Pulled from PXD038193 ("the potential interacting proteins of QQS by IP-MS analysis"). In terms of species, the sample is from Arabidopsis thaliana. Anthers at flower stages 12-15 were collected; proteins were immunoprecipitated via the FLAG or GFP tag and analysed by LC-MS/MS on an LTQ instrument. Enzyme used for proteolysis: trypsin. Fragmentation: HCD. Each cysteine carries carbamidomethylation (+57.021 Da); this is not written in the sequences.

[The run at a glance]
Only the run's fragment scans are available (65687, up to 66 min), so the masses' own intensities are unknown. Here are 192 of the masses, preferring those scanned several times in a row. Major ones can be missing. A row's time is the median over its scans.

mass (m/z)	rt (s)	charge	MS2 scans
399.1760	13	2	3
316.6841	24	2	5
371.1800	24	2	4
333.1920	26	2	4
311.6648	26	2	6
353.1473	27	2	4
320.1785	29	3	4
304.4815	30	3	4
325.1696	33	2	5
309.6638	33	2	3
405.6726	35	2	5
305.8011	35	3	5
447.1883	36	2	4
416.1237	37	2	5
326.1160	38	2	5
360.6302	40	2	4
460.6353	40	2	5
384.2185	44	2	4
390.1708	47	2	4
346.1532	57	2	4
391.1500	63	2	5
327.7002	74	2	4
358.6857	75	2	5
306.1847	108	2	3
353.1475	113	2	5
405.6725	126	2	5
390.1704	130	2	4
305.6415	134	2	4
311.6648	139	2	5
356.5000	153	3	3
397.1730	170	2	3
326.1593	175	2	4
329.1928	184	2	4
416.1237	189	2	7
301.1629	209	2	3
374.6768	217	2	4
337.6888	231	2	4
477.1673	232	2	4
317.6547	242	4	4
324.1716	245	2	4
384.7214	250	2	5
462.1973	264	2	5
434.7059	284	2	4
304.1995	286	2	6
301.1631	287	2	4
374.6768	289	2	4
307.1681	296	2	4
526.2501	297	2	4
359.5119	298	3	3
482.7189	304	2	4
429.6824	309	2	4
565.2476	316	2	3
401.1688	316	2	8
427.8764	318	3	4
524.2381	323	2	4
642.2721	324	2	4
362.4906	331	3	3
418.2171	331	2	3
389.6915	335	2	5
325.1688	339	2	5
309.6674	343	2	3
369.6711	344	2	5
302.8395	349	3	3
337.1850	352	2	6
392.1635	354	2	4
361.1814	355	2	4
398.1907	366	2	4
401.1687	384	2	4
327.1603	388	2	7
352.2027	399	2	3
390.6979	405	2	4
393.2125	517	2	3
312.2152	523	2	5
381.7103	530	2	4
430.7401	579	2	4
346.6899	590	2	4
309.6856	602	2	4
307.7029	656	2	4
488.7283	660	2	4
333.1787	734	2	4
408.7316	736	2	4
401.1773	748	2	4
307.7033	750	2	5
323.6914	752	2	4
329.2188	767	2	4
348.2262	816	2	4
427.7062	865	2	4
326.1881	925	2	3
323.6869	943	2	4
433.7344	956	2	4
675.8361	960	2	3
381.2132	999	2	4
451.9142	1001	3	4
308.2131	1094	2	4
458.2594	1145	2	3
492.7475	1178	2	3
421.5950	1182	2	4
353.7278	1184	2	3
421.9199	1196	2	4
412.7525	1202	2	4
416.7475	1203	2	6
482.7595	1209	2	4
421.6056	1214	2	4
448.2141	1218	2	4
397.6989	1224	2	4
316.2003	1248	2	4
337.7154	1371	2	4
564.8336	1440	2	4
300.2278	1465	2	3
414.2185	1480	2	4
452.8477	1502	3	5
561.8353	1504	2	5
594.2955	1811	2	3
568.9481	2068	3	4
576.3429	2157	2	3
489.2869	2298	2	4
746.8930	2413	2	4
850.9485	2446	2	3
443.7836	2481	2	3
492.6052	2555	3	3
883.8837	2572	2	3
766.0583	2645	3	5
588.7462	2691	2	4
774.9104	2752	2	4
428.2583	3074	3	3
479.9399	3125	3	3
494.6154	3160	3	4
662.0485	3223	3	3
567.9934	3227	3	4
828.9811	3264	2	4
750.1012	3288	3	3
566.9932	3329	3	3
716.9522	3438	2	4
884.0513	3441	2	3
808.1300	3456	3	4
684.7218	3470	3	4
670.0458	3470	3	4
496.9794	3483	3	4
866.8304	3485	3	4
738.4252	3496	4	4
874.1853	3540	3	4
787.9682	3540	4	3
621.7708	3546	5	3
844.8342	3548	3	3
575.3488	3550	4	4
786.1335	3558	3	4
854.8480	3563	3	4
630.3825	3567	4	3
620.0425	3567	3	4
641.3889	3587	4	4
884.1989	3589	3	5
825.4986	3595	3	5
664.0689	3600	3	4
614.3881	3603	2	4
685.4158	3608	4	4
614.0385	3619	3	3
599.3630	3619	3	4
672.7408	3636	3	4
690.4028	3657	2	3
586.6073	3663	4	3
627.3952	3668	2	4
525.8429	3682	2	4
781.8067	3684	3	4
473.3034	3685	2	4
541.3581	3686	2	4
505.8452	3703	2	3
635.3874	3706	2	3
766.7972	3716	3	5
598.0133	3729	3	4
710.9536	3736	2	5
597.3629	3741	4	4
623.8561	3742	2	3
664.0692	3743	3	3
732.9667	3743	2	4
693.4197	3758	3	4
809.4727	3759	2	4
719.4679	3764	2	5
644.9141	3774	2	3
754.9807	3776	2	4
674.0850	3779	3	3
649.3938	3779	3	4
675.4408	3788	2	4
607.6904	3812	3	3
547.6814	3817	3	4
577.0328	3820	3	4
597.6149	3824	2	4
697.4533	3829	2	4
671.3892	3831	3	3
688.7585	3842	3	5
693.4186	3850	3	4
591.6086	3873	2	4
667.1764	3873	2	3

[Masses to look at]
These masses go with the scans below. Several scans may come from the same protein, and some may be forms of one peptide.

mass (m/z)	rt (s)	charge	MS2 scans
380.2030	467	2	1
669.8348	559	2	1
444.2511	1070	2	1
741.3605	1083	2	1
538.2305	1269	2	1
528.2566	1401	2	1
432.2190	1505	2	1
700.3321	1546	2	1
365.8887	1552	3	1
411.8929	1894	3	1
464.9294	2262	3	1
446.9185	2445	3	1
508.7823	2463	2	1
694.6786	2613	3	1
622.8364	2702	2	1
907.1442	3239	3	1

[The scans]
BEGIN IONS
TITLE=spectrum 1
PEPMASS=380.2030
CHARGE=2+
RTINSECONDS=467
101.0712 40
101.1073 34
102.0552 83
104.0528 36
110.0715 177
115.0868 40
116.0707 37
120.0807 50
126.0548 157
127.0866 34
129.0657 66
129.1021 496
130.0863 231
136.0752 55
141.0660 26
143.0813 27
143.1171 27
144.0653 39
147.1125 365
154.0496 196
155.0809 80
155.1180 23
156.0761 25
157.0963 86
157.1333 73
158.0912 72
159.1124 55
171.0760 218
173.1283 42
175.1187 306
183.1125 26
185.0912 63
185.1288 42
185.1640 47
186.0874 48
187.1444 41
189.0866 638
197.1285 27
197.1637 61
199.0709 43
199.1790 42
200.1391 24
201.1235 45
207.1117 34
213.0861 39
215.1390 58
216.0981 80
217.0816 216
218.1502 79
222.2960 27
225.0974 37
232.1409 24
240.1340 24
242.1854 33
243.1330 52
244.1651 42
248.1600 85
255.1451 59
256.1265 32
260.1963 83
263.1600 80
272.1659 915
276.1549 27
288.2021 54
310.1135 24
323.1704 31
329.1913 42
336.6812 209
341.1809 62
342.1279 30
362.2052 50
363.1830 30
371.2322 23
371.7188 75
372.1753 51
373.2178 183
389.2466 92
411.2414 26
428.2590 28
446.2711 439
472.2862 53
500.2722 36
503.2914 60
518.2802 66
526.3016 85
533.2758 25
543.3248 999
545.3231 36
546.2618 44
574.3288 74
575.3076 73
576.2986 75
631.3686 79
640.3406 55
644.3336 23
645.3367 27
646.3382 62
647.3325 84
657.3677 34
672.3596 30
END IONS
Ion assignments: 175.1187 -> y1 +R, 288.2021 -> y2 +I, 389.2466 -> y3 +T, 446.2711 -> y4 +G, 543.3248 -> y5 +P, 272.1659 -> y5(2+), 672.3596 -> y6 +E, 217.0816 -> b2 +SE, 158.0912 -> y1-NH3, 428.2590 -> y4-H2O, 526.3016 -> y5-NH3, 263.1600 -> y5-H2O(2+), 199.0709 -> b2-H2O, 189.0866 -> a2, 127.0866 -> PG-CO internal, 155.0809 -> PG internal, 187.1444 -> TI-CO internal, 197.1285 -> TI-H2O internal, 215.1390 -> TI internal, 256.1265 -> PGT internal, 102.0552 -> immonium E
Proposed sequence: SEPGTIR
Match confidence: 99%
Source protein: Nucleoside diphosphate kinase III, chloroplastic/mitochondrial (NDPK3, O49203) (or a close relative)

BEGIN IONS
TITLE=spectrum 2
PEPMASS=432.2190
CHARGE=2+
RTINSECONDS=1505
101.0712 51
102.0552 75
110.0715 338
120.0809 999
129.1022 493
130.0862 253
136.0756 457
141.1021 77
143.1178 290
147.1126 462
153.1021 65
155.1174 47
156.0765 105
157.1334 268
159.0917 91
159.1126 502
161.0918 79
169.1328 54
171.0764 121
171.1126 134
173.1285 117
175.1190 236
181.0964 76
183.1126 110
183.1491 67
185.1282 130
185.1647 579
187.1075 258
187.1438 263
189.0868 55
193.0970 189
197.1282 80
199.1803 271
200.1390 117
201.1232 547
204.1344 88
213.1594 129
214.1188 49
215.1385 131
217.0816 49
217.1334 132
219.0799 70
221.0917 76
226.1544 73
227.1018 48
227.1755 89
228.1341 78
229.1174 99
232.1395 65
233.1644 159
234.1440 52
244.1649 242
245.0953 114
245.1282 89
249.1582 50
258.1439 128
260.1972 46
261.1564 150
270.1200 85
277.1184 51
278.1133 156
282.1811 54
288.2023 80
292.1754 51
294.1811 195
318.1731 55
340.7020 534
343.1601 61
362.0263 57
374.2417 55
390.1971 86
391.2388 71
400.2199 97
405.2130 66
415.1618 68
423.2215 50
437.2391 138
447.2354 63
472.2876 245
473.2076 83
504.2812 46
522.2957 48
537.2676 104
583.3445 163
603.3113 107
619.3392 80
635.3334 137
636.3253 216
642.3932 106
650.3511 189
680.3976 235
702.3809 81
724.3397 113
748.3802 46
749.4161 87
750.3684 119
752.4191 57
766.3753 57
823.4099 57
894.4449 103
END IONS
Ion assignments: 147.1126 -> y1 +K, 244.1649 -> y2 +P, 391.2388 -> y3 +F, 619.3392 -> y5 +ID, 766.3753 -> y6 +M[Oxidation], 245.0953 -> b2 +PM[Oxidation], 473.2076 -> b4 +ID, 129.1022 -> y1-H2O, 130.0862 -> y1-NH3, 226.1544 -> y2-H2O, 702.3809 -> y6-CH4SO, 748.3802 -> y6-H2O, 181.0964 -> b2-CH4SO, 294.1811 -> b3-CH4SO, 400.2199 -> precursor-CH4SO(2+), 423.2215 -> precursor-H2O(2+), 120.0809 -> immonium F
Proposed sequence: PM[Oxidation]IDFPK
Match confidence: 70%
Source protein: NAD-dependent malic enzyme 1, mitochondrial (NAD-ME1, Q9SIU0), if the peptide is right

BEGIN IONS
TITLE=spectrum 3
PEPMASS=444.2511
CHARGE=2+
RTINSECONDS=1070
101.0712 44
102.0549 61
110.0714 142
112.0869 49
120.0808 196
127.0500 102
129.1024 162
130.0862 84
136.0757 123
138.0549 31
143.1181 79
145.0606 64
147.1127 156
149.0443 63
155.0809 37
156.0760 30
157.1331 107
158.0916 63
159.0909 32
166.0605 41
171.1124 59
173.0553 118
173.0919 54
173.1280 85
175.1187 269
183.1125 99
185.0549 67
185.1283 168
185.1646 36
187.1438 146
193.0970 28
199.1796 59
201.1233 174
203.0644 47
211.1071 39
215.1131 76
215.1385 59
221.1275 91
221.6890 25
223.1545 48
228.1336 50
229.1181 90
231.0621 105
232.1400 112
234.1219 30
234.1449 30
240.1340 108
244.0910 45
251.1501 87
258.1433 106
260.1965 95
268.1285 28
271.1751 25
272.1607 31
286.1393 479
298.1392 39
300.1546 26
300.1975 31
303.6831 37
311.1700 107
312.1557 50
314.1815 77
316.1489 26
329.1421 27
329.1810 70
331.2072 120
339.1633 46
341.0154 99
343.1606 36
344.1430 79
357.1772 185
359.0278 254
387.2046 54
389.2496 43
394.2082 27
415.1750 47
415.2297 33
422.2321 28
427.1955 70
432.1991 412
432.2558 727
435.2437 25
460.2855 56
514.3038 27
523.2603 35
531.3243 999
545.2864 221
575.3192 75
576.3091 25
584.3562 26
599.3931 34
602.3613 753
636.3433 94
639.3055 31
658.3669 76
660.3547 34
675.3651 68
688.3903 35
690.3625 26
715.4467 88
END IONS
Ion assignments: 175.1187 -> y1 +R, 232.1400 -> y2 +G, 331.2072 -> y3 +V, 432.2558 -> y4 +T, 531.3243 -> y5 +V, 602.3613 -> y6 +A, 715.4467 -> y7 +L, 173.0553 -> b2 +GD, 286.1393 -> b3 +L, 357.1772 -> b4 +A, 158.0916 -> y1-NH3, 215.1131 -> y2-NH3, 314.1815 -> y3-NH3, 415.2297 -> y4-NH3, 584.3562 -> y6-H2O, 268.1285 -> b3-H2O, 339.1633 -> b4-H2O, 145.0606 -> a2, 258.1433 -> a3, 329.1810 -> a4, 435.2437 -> precursor-H2O(2+), 143.1181 -> AV-CO internal, 157.1331 -> LA-CO internal, 171.1124 -> AV internal, 173.1280 -> VT-CO internal, 183.1125 -> VT-H2O internal, 185.1283 -> LA internal, 201.1233 -> VT internal, 229.1181 -> DL internal, 272.1607 -> AVT internal, 300.1546 -> DLA internal, 112.0869 -> immonium R-NH3
Proposed sequence: GDLAVTVGR
Match confidence: 99%
Source protein: Nucleoside diphosphate kinase III, chloroplastic/mitochondrial (NDPK3, O49203)

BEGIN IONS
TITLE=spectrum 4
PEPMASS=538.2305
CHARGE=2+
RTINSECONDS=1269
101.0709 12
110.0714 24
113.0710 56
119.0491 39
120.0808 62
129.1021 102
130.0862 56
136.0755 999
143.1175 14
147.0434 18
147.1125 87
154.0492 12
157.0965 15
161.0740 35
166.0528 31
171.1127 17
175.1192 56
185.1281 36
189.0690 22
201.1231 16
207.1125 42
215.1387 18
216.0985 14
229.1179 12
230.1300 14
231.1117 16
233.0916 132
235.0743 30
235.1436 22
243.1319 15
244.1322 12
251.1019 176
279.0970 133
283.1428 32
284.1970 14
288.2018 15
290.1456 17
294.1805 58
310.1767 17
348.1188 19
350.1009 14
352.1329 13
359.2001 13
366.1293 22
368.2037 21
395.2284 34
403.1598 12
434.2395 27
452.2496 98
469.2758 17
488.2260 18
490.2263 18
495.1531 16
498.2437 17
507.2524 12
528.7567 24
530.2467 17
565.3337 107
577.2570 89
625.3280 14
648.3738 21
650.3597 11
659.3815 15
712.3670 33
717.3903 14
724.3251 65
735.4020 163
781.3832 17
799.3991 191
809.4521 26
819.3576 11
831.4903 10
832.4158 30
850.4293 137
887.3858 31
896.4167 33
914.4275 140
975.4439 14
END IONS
Ion assignments: 175.1192 -> y1 +R, 290.1456 -> y2 +D, 490.2263 -> y4 +AE, 577.2570 -> y5 +S, 724.3251 -> y6 +F, 887.3858 -> y7 +Y, 189.0690 -> b2 +GM, 352.1329 -> b3 +Y, 161.0740 -> a2, 120.0808 -> immonium F, 136.0755 -> immonium Y
Proposed sequence: GMYFSAEDR
Match confidence: 99%
Source protein: NAD-dependent malic enzyme 1, mitochondrial (NAD-ME1, Q9SIU0)

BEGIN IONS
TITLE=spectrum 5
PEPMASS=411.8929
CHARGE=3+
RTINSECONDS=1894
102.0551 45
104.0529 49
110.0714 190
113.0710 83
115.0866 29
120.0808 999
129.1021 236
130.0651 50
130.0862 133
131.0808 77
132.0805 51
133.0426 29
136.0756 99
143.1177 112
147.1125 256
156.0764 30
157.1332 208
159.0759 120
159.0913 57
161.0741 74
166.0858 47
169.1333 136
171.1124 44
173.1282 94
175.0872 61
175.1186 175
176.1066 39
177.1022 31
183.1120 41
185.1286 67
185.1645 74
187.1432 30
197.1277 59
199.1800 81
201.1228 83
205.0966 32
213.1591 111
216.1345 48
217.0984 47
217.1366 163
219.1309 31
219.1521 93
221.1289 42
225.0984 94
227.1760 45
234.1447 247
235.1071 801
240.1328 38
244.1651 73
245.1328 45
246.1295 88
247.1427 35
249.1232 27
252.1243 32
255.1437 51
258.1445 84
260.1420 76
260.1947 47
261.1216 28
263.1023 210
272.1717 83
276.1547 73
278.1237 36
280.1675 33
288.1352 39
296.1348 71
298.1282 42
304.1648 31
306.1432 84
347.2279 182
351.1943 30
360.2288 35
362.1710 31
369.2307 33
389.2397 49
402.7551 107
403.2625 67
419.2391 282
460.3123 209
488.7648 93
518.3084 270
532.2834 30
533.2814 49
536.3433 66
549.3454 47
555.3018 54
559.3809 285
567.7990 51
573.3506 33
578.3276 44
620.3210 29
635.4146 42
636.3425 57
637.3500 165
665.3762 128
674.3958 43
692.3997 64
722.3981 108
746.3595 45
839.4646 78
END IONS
Ion assignments: 147.1125 -> y1 +K, 276.1547 -> y2 +E, 389.2397 -> y3 +I, 692.3997 -> y6 +GFV, 839.4646 -> y7 +F, 488.7648 -> y8(2+) +H, 532.2834 -> y9(2+) +S, 567.7990 -> y10(2+) +A, 171.1124 -> b2 +VA, 258.1445 -> b3 +S, 746.3595 -> b7, 129.1021 -> y1-H2O, 130.0862 -> y1-NH3, 240.1328 -> b3-H2O, 143.1177 -> a2, 278.1237 -> ASH-H2O internal, 296.1348 -> ASH internal, 304.1648 -> GFV internal, 360.2288 -> FVI internal, 102.0551 -> immonium E, 110.0714 -> immonium H, 120.0808 -> immonium F
Proposed sequence: VASHFGFVIEK
Match confidence: 99%
Source protein: carnosine N-methyltransferase (AT9943_LOCUS8260, A0A7G2EGS3)

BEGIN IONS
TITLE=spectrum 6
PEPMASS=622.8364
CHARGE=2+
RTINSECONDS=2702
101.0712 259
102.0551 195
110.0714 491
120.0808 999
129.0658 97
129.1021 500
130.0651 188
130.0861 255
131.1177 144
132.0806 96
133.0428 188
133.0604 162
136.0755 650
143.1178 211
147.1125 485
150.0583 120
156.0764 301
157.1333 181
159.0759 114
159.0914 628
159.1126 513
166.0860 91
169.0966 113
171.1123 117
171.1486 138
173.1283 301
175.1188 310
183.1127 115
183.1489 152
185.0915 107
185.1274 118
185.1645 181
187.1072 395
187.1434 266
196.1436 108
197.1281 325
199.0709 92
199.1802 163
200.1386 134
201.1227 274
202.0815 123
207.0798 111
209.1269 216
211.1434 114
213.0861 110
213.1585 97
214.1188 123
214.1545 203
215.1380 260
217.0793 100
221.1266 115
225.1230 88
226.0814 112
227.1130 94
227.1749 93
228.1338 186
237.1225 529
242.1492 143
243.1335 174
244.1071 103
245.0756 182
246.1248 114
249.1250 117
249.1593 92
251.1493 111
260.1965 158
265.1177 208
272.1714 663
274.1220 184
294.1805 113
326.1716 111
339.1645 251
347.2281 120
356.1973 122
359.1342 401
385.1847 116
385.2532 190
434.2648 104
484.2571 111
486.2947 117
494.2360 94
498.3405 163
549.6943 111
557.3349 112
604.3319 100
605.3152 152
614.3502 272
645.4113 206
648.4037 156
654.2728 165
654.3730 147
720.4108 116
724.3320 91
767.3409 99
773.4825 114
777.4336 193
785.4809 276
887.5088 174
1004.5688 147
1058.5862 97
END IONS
Ion assignments: 175.1188 -> y1 +R, 272.1714 -> y2 +P, 385.2532 -> y3 +I, 498.3405 -> y4 +L, 645.4113 -> y5 +F, 887.5088 -> y7 +NQ, 245.0756 -> b2 +ED, 102.0551 -> a1, 217.0793 -> a2, 101.0712 -> immonium Q, 120.0808 -> immonium F
Proposed sequence: EDLNQFLIPR
Match confidence: 99%
Source protein: At1g22970/F19G10_8 (At1g22970, O23126)

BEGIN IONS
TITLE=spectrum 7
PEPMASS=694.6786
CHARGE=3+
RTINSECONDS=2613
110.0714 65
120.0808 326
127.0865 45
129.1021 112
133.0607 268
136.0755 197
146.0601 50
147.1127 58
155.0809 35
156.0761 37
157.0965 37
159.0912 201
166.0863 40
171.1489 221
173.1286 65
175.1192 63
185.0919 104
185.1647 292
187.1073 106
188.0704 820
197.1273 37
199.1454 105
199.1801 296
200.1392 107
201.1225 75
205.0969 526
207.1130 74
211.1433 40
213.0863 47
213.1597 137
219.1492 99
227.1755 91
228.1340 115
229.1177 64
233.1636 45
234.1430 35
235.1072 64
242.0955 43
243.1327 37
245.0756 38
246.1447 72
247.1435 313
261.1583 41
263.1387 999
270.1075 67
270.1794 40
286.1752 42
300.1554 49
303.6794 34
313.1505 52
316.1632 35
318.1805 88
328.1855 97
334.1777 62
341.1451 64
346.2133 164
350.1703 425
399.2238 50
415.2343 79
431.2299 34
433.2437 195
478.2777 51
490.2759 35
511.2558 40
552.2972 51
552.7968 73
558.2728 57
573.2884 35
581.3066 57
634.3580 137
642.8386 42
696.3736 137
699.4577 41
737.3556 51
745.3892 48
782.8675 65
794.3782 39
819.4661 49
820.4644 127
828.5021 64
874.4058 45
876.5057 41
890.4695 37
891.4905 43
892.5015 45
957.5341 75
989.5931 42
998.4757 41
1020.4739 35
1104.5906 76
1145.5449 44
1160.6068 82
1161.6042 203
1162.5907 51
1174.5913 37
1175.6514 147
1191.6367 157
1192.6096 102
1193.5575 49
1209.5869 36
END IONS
Ion assignments: 205.0969 -> y1 +W, 318.1805 -> y2 +L, 890.4695 -> y7, 228.1340 -> b2 +NI, 478.2777 -> b4 +IH, 737.3556 -> b7 +GSD, 794.3782 -> b8 +G, 1020.4739 -> b10 +PE, 782.8675 -> b15(2+), 874.4058 -> b9-NH3, 200.1392 -> a2, 110.0714 -> immonium H, 159.0912 -> immonium W
Proposed sequence: NIIHGSDGPETAKDEISLW
Match confidence: 90%
Source protein: Nucleoside diphosphate kinase III, chloroplastic/mitochondrial (NDPK3, O49203) (or a close relative)

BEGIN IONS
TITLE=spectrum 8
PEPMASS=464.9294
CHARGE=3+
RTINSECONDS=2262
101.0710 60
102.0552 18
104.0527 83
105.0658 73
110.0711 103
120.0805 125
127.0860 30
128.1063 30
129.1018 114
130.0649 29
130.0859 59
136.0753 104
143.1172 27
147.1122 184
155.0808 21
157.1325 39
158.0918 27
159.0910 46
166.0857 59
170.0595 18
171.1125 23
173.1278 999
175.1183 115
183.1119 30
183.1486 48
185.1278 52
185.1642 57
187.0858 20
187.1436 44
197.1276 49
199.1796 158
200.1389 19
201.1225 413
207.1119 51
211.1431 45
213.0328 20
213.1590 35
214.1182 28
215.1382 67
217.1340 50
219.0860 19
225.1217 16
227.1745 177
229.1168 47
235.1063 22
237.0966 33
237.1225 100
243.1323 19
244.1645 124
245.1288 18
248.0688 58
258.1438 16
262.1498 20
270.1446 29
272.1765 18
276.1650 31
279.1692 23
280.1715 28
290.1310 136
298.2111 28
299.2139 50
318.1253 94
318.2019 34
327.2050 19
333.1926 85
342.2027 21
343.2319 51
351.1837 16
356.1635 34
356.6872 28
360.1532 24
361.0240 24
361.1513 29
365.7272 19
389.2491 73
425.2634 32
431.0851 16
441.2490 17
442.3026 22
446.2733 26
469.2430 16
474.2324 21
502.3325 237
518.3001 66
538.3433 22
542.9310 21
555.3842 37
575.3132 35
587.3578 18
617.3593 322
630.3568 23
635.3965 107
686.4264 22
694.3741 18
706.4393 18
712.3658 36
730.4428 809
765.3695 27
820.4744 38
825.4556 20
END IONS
Ion assignments: 175.1183 -> y1 +R, 425.2634 -> y3 +IH, 538.3433 -> y4 +L, 635.3965 -> y5 +P, 318.2019 -> y5(2+), 706.4393 -> y6 +A, 820.4744 -> y7 +N, 248.0688 -> b2 +SC, 361.1513 -> b3 +L, 474.2324 -> b4 +L, 158.0918 -> y1-NH3, 110.0711 -> immonium H
Proposed sequence: SCLLVNAPLIHR
Match confidence: 90%
Source protein: Riboflavin biosynthesis protein PYRR, chloroplastic (PYRR, Q9STY4)

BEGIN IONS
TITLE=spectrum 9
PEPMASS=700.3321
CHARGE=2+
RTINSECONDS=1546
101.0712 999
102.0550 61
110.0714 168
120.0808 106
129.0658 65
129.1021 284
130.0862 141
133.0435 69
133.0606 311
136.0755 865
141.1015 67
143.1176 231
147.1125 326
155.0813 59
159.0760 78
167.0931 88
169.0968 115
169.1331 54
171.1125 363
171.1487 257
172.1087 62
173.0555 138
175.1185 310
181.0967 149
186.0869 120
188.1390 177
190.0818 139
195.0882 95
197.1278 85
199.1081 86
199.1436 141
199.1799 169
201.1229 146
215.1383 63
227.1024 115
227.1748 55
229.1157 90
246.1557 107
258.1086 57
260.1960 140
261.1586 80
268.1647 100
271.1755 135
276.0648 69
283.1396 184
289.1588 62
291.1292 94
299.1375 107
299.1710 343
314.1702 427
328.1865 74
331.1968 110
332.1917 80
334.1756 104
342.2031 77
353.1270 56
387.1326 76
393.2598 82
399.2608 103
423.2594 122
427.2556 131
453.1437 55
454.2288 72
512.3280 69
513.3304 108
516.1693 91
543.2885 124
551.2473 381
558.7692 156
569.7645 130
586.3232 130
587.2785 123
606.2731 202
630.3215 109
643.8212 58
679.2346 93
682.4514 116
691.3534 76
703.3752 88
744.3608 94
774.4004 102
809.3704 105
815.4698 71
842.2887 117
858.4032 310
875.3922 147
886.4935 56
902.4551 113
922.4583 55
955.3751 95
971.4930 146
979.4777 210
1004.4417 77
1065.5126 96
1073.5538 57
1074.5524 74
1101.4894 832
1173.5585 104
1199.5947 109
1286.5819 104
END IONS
Ion assignments: 147.1125 -> y1 +K, 260.1960 -> y2 +L, 423.2594 -> y3 +Y, 586.3232 -> y4 +Y, 875.3922 -> y6 +CE, 1004.4417 -> y7 +E, 1101.4894 -> y8 +P, 551.2473 -> y8(2+), 171.1125 -> b2 +IG, 299.1710 -> b3 +Q, 129.1021 -> y1-H2O, 130.0862 -> y1-NH3, 606.2731 -> y9-H2O(2+), 143.1176 -> a2, 271.1755 -> a3, 283.1396 -> GQP internal, 387.1326 -> PEC internal, 453.1437 -> CEY internal, 679.2346 -> PECEY internal, 101.0712 -> immonium Q, 102.0550 -> immonium E, 133.0435 -> immonium C(cam), 136.0755 -> immonium Y
Proposed sequence: IGQPECEYYLK
Match confidence: 99%
Source protein: Zinc finger CCCH domain-containing protein 33 (ZFN1, Q8GXX7)
Probable second peptide in the scan: IIGHGINCFVNR (2+, m/z 700.37): 175.1185 -> y1, 227.1748 -> b2, 289.1588 -> y2, 809.3704 -> y6, 922.4583 -> y7, 979.4777 -> y8, 1173.5585 -> y10

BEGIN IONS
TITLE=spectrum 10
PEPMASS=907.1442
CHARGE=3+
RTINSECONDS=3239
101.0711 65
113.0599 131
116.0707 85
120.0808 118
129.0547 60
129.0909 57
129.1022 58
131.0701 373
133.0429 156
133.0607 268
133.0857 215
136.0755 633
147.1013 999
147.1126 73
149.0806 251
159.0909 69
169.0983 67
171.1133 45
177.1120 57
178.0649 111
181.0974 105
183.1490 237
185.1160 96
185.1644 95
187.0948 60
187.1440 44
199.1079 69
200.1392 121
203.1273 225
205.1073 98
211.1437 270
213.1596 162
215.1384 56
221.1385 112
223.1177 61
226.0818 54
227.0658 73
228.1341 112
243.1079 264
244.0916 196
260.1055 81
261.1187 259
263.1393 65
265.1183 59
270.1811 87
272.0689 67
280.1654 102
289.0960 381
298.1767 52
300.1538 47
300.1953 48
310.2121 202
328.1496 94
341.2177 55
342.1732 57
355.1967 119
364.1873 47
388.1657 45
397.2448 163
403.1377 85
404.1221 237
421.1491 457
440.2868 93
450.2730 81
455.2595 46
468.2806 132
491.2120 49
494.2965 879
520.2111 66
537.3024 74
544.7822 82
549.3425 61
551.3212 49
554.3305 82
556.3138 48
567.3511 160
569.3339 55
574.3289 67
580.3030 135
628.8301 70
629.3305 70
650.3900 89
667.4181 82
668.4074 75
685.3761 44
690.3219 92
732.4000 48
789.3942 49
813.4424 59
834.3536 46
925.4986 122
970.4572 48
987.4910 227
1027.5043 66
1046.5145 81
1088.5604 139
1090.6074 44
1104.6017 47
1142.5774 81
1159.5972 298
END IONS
Ion assignments: 133.0607 -> y1 +N, 261.1187 -> y2 +Q, 421.1491 -> y3 +C, 690.3219 -> y6 +GLV, 789.3942 -> y7 +V, 987.4910 -> y9 +PT, 213.1596 -> b2 +VL, 440.2868 -> b4 +IN, 554.3305 -> b5 +N, 667.4181 -> b6 +I, 925.4986 -> b8 +EE, 1088.5604 -> b9 +Y, 1159.5972 -> b10 +A, 243.1079 -> y2-H2O, 244.0916 -> y2-NH3, 403.1377 -> y3-H2O, 404.1221 -> y3-NH3, 970.4572 -> y9-NH3, 537.3024 -> b5-NH3, 650.3900 -> b6-NH3, 1142.5774 -> b10-NH3, 185.1644 -> a2, 270.1811 -> VGL internal, 280.1654 -> PTV-H2O internal, 298.1767 -> PTV internal, 300.1538 -> TPT internal, 310.2121 -> PIV internal, 341.2177 -> LIN internal, 355.1967 -> PTVG internal, 364.1873 -> VYT internal, 388.1657 -> VCQ internal, 455.2595 -> LINN internal, 468.2806 -> PTVGL internal, 567.3511 -> PTVGLV internal, 101.0711 -> immonium Q, 133.0429 -> immonium C(cam), 136.0755 -> immonium Y
Proposed sequence: VLINNIEEYAPIVYTPTVGLVCQN
Match confidence: 99%
Source protein: NAD-dependent malic enzyme 1, mitochondrial (NAD-ME1, Q9SIU0)

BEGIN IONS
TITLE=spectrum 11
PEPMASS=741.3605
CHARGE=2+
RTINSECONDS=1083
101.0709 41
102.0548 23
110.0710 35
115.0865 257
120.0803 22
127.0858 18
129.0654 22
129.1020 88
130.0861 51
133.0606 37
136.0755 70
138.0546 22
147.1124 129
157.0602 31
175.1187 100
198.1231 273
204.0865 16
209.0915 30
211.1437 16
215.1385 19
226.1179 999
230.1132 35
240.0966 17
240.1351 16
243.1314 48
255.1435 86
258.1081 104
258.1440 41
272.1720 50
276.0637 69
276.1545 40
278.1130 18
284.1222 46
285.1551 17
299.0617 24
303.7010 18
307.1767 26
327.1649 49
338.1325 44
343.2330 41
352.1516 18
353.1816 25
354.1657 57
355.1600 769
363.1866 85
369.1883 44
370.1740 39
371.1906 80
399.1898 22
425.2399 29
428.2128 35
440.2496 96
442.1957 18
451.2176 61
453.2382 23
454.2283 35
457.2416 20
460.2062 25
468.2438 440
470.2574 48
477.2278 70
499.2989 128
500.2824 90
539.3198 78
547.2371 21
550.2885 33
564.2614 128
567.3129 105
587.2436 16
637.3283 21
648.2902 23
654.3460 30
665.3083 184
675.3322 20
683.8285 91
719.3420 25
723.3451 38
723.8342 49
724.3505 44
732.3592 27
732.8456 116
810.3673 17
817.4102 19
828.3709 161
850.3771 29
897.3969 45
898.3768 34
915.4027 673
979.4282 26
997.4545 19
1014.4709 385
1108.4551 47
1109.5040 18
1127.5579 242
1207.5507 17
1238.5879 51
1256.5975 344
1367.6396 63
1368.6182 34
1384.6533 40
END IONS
Ion assignments: 147.1124 -> y1 +K, 276.1545 -> y2 +E, 363.1866 -> y3 +S, 477.2278 -> y4 +N, 564.2614 -> y5 +S, 665.3083 -> y6 +T, 828.3709 -> y7 +Y, 915.4027 -> y8 +S, 1014.4709 -> y9 +V, 1127.5579 -> y10 +L, 1256.5975 -> y11 +E, 1384.6533 -> y12 +Q, 226.1179 -> b2 +PQ, 355.1600 -> b3 +E, 468.2438 -> b4 +L, 567.3129 -> b5 +V, 654.3460 -> b6 +S, 817.4102 -> b7 +Y, 129.1020 -> y1-H2O, 130.0861 -> y1-NH3, 258.1440 -> y2-H2O, 460.2062 -> y4-NH3, 547.2371 -> y5-NH3, 810.3673 -> y7-H2O, 897.3969 -> y8-H2O, 898.3768 -> y8-NH3, 1238.5879 -> y11-H2O, 1367.6396 -> y12-NH3, 683.8285 -> y12-H2O(2+), 209.0915 -> b2-NH3, 338.1325 -> b3-NH3, 451.2176 -> b4-NH3, 550.2885 -> b5-NH3, 198.1231 -> a2, 327.1649 -> a3, 440.2496 -> a4, 539.3198 -> a5, 732.3592 -> precursor-H2O(2+), 732.8456 -> precursor-NH3(2+), 215.1385 -> EL-CO internal, 230.1132 -> QE-CO internal, 240.0966 -> QE-H2O internal, 243.1314 -> EL internal, 258.1081 -> QE internal, 352.1516 -> SYT internal, 353.1816 -> QEL-H2O internal, 371.1906 -> QEL internal, 470.2574 -> QELV internal, 101.0709 -> immonium Q, 102.0548 -> immonium E, 136.0755 -> immonium Y
Proposed sequence: PQELVSYTSNSEK
Match confidence: 99%
Source protein: Nucleoside diphosphate kinase III, chloroplastic/mitochondrial (NDPK3, O49203)

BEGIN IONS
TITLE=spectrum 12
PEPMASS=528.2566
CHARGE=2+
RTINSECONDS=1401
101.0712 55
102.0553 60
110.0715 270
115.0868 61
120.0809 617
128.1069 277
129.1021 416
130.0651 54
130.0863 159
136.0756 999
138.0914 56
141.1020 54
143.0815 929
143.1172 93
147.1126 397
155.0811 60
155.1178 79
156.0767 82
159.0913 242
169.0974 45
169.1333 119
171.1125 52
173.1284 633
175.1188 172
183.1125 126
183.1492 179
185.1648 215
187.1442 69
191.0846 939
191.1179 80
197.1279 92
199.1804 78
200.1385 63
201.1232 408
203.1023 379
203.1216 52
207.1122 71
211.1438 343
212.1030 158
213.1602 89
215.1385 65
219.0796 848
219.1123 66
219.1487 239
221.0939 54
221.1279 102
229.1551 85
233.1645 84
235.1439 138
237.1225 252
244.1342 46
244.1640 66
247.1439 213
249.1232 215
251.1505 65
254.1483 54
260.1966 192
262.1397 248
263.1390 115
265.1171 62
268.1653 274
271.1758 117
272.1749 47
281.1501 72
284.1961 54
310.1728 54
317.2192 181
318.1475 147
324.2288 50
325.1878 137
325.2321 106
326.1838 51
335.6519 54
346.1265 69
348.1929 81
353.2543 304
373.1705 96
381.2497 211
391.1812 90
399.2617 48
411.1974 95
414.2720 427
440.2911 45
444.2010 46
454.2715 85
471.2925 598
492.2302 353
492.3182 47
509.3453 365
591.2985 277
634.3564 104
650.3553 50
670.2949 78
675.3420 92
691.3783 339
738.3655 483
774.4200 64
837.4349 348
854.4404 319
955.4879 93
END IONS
Ion assignments: no ion series assigned
Proposed sequence: unassigned

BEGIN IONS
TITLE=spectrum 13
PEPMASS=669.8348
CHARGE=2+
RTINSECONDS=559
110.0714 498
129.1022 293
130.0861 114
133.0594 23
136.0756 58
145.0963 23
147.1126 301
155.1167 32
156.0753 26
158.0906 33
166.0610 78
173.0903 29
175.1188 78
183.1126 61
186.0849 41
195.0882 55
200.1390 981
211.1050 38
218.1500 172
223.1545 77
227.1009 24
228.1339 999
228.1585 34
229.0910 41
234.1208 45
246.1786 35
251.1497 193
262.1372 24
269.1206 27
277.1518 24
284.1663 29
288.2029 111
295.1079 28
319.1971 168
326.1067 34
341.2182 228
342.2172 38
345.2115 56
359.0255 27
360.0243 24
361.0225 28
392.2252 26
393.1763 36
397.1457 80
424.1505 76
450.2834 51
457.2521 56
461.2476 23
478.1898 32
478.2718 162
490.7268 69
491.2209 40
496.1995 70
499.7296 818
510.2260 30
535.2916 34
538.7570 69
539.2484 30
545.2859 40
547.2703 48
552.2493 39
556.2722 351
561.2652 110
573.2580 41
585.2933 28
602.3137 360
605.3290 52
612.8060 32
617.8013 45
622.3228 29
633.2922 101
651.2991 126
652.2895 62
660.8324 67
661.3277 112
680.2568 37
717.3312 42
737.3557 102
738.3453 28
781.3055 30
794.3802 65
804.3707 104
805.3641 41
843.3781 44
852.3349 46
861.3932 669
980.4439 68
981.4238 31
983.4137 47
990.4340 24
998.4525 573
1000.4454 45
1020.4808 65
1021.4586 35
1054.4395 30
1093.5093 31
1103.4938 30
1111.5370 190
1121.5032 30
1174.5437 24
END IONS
Compared with scan 7, this peptide measures about 743.36 Da lighter. The peaks in common include scan 7's b2, b4, b7, b8 and b10. Shifted by that mass: scan 7's y7 to 147.1126 (y1 here).
Ion assignments: 147.1126 -> y1 +K, 218.1500 -> y2 +A, 319.1971 -> y3 +T, 545.2859 -> y5 +PE, 602.3137 -> y6 +G, 804.3707 -> y8 +SD, 861.3932 -> y9 +G, 998.4525 -> y10 +H, 499.7296 -> y10(2+), 1111.5370 -> y11 +I, 556.2722 -> y11(2+), 228.1339 -> b2 +NI, 341.2182 -> b3 +I, 478.2718 -> b4 +H, 535.2916 -> b5 +G, 622.3228 -> b6 +S, 737.3557 -> b7 +D, 794.3802 -> b8 +G, 1020.4808 -> b10 +PE, 561.2652 -> b11(2+) +T, 129.1022 -> y1-H2O, 130.0861 -> y1-NH3, 585.2933 -> y6-NH3, 843.3781 -> y9-H2O, 980.4439 -> y10-H2O, 981.4238 -> y10-NH3, 490.7268 -> y10-H2O(2+), 491.2209 -> y10-NH3(2+), 547.2703 -> y11-H2O(2+), 211.1050 -> b2-NH3, 461.2476 -> b4-NH3, 1174.5437 -> b12-H2O, 200.1390 -> a2, 450.2834 -> a4, 660.8324 -> precursor-H2O(2+), 661.3277 -> precursor-NH3(2+), 145.0963 -> TA-CO internal, 173.0903 -> TA internal, 195.0882 -> HG internal, 223.1545 -> IH-CO internal, 227.1009 -> PE internal, 251.1497 -> IH internal, 397.1457 -> HGSD internal, 110.0714 -> immonium H
Proposed sequence: NIIHGSDGPETAK
Match confidence: 99%
Source protein: Nucleoside diphosphate kinase III, chloroplastic/mitochondrial (NDPK3, O49203) (or a close relative)

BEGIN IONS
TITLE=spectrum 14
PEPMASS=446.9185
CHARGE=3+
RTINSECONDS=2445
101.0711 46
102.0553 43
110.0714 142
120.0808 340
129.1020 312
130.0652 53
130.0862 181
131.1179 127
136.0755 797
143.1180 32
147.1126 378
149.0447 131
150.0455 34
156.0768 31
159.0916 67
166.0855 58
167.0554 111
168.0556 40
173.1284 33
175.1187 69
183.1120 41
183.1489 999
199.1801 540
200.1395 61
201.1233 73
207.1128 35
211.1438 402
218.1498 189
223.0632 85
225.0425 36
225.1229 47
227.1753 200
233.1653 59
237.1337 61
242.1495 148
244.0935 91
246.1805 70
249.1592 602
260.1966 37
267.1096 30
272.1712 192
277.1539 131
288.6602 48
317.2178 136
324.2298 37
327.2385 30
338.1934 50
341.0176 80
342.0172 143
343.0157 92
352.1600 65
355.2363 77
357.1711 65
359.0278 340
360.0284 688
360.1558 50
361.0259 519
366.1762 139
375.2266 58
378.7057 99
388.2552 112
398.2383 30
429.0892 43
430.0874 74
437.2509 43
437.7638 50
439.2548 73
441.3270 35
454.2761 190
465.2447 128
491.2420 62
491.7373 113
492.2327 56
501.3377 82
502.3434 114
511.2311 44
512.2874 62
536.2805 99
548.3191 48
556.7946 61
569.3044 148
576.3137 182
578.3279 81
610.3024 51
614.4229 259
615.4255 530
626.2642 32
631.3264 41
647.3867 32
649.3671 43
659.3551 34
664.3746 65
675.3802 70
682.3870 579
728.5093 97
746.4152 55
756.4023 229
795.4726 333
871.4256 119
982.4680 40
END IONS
Ion assignments: 147.1126 -> y1 +K, 246.1805 -> y2 +V, 375.2266 -> y3 +E, 512.2874 -> y4 +H, 659.3551 -> y5 +F, 756.4023 -> y6 +P, 378.7057 -> y6(2+), 871.4256 -> y7 +D, 556.7946 -> y9(2+) +LQ, 227.1753 -> b2 +LL, 129.1020 -> y1-H2O, 130.0862 -> y1-NH3, 982.4680 -> y8-NH3, 491.2420 -> y8-H2O(2+), 491.7373 -> y8-NH3(2+), 199.1801 -> a2, 101.0711 -> immonium Q, 102.0553 -> immonium E, 110.0714 -> immonium H, 120.0808 -> immonium F
Proposed sequence: LLLQDPFHEVK
Match confidence: 99%
Source protein: Flocculation protein (DUF1296) (At3g07660, Q0WUY5)

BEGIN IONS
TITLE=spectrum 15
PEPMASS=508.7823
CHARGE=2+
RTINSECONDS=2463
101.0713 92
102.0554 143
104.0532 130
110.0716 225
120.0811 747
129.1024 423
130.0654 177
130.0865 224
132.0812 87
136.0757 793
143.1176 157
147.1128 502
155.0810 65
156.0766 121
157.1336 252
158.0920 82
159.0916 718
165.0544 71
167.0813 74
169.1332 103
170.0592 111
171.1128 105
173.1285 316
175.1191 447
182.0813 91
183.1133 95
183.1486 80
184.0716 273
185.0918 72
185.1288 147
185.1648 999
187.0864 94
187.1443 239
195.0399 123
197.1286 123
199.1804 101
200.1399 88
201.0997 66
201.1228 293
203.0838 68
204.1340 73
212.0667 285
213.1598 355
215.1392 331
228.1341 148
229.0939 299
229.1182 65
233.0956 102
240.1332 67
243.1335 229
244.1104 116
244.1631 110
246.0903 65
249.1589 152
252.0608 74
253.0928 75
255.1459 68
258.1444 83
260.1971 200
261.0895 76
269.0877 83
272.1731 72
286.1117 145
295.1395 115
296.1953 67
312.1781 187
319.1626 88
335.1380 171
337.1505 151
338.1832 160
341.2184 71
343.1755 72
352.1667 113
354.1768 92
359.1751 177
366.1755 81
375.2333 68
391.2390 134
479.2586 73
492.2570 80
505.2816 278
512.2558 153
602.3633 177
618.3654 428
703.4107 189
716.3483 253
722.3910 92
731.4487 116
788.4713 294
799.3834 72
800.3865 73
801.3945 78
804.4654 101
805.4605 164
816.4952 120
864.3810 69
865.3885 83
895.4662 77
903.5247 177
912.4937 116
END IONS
Ion assignments: 147.1128 -> y1 +K, 260.1971 -> y2 +L, 391.2390 -> y3 +M, 505.2816 -> y4 +N, 618.3654 -> y5 +L, 731.4487 -> y6 +L, 788.4713 -> y7 +G, 229.0939 -> b2 +NN, 286.1117 -> b3 +G, 129.1024 -> y1-H2O, 130.0865 -> y1-NH3, 212.0667 -> b2-NH3, 269.0877 -> b3-NH3, 201.0997 -> a2, 104.0532 -> immonium M
Proposed sequence: NNGLLNMLK
Match confidence: 99%
Source protein: SufE-like protein 1, chloroplastic/mitochondrial (SUFE1, Q84W65)

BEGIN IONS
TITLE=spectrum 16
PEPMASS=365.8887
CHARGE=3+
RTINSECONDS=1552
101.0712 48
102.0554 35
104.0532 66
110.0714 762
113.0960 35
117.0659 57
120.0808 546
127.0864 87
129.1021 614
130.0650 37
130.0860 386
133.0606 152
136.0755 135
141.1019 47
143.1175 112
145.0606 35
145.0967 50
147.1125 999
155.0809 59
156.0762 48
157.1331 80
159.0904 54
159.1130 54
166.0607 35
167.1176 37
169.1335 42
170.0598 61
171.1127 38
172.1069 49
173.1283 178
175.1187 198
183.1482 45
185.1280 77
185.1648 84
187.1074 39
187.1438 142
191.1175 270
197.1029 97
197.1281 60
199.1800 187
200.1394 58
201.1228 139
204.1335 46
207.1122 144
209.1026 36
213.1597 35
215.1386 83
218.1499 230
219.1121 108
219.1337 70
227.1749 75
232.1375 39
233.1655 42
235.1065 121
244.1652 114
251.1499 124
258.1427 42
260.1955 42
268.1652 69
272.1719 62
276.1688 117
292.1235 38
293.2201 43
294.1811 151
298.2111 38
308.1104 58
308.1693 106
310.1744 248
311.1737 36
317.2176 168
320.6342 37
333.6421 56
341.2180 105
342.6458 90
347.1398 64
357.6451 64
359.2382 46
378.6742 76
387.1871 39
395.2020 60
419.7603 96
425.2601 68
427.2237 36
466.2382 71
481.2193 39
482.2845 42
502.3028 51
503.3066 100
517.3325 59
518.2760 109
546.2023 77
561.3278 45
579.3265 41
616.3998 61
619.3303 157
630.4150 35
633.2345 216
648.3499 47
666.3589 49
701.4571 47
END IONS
Ion assignments: 147.1125 -> y1 +K, 218.1499 -> y2 +A, 317.2176 -> y3 +V, 159.1130 -> y3(2+), 517.3325 -> y5 +SI, 630.4150 -> y6 +L, 701.4571 -> y7 +A, 419.7603 -> y8(2+) +H, 145.0606 -> b2 +SG, 258.1427 -> b3 +L, 395.2020 -> b4 +H, 466.2382 -> b5 +A, 579.3265 -> b6 +L, 666.3589 -> b7 +S, 129.1021 -> y1-H2O, 130.0860 -> y1-NH3, 200.1394 -> y2-H2O, 201.1228 -> y2-NH3, 648.3499 -> b7-H2O, 117.0659 -> a2, 308.1693 -> GLH internal, 110.0714 -> immonium H
Proposed sequence: SGLHALSIVAK
Match confidence: 99%
Source protein: SufE-like protein 1, chloroplastic/mitochondrial (SUFE1, Q84W65)

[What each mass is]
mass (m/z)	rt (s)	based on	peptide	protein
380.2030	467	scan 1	SEPGTIR	NDPK3 (or a close relative)
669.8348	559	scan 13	NIIHGSDGPETAK	NDPK3 (or a close relative)
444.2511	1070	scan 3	GDLAVTVGR	NDPK3
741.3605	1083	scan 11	PQELVSYTSNSEK	NDPK3
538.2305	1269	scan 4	GMYFSAEDR	NAD-ME1
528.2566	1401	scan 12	not assigned	-
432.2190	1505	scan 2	PM[Oxidation]IDFPK (uncertain)	NAD-ME1, if the peptide is right
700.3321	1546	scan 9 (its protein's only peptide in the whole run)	IGQPECEYYLK	ZFN1 (rests on one peptide)
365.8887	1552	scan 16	SGLHALSIVAK	SUFE1
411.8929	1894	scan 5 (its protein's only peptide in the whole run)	VASHFGFVIEK	carnosine N-methyltransferase (A0A7G2EGS3) (rests on one peptide)
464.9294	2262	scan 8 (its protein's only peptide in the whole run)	SCLLVNAPLIHR	PYRR (rests on one peptide)
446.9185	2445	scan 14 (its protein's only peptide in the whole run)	LLLQDPFHEVK	Flocculation protein (DUF1296) (Q0WUY5) (rests on one peptide)
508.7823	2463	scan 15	NNGLLNMLK	SUFE1
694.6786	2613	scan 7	NIIHGSDGPETAKDEISLW	NDPK3 (or a close relative)
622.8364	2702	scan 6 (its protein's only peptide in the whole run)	EDLNQFLIPR	At1g22970/F19G10_8 (O23126) (rests on one peptide)
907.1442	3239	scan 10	VLINNIEEYAPIVYTPTVGLVCQN	NAD-ME1

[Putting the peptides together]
- Scans 1, 3, 7, 11 and 13: 5 peptides of Nucleoside diphosphate kinase III, chloroplastic/mitochondrial (NDPK3, O49203). These scans cover residues 183-217 and 220-232 of its 238 residues. 3 of the peptides could also come from a close relative.
- Scans 4 and 10: 2 peptides of NAD-dependent malic enzyme 1, mitochondrial (NAD-ME1, Q9SIU0). These scans cover residues 130-153 and 163-171 of its 623 residues. Scan 2 may belong here too.
- Scans 15 and 16: 2 peptides of SufE-like protein 1, chloroplastic/mitochondrial (SUFE1, Q84W65). These scans cover residues 199-207 and 356-366 of its 371 residues.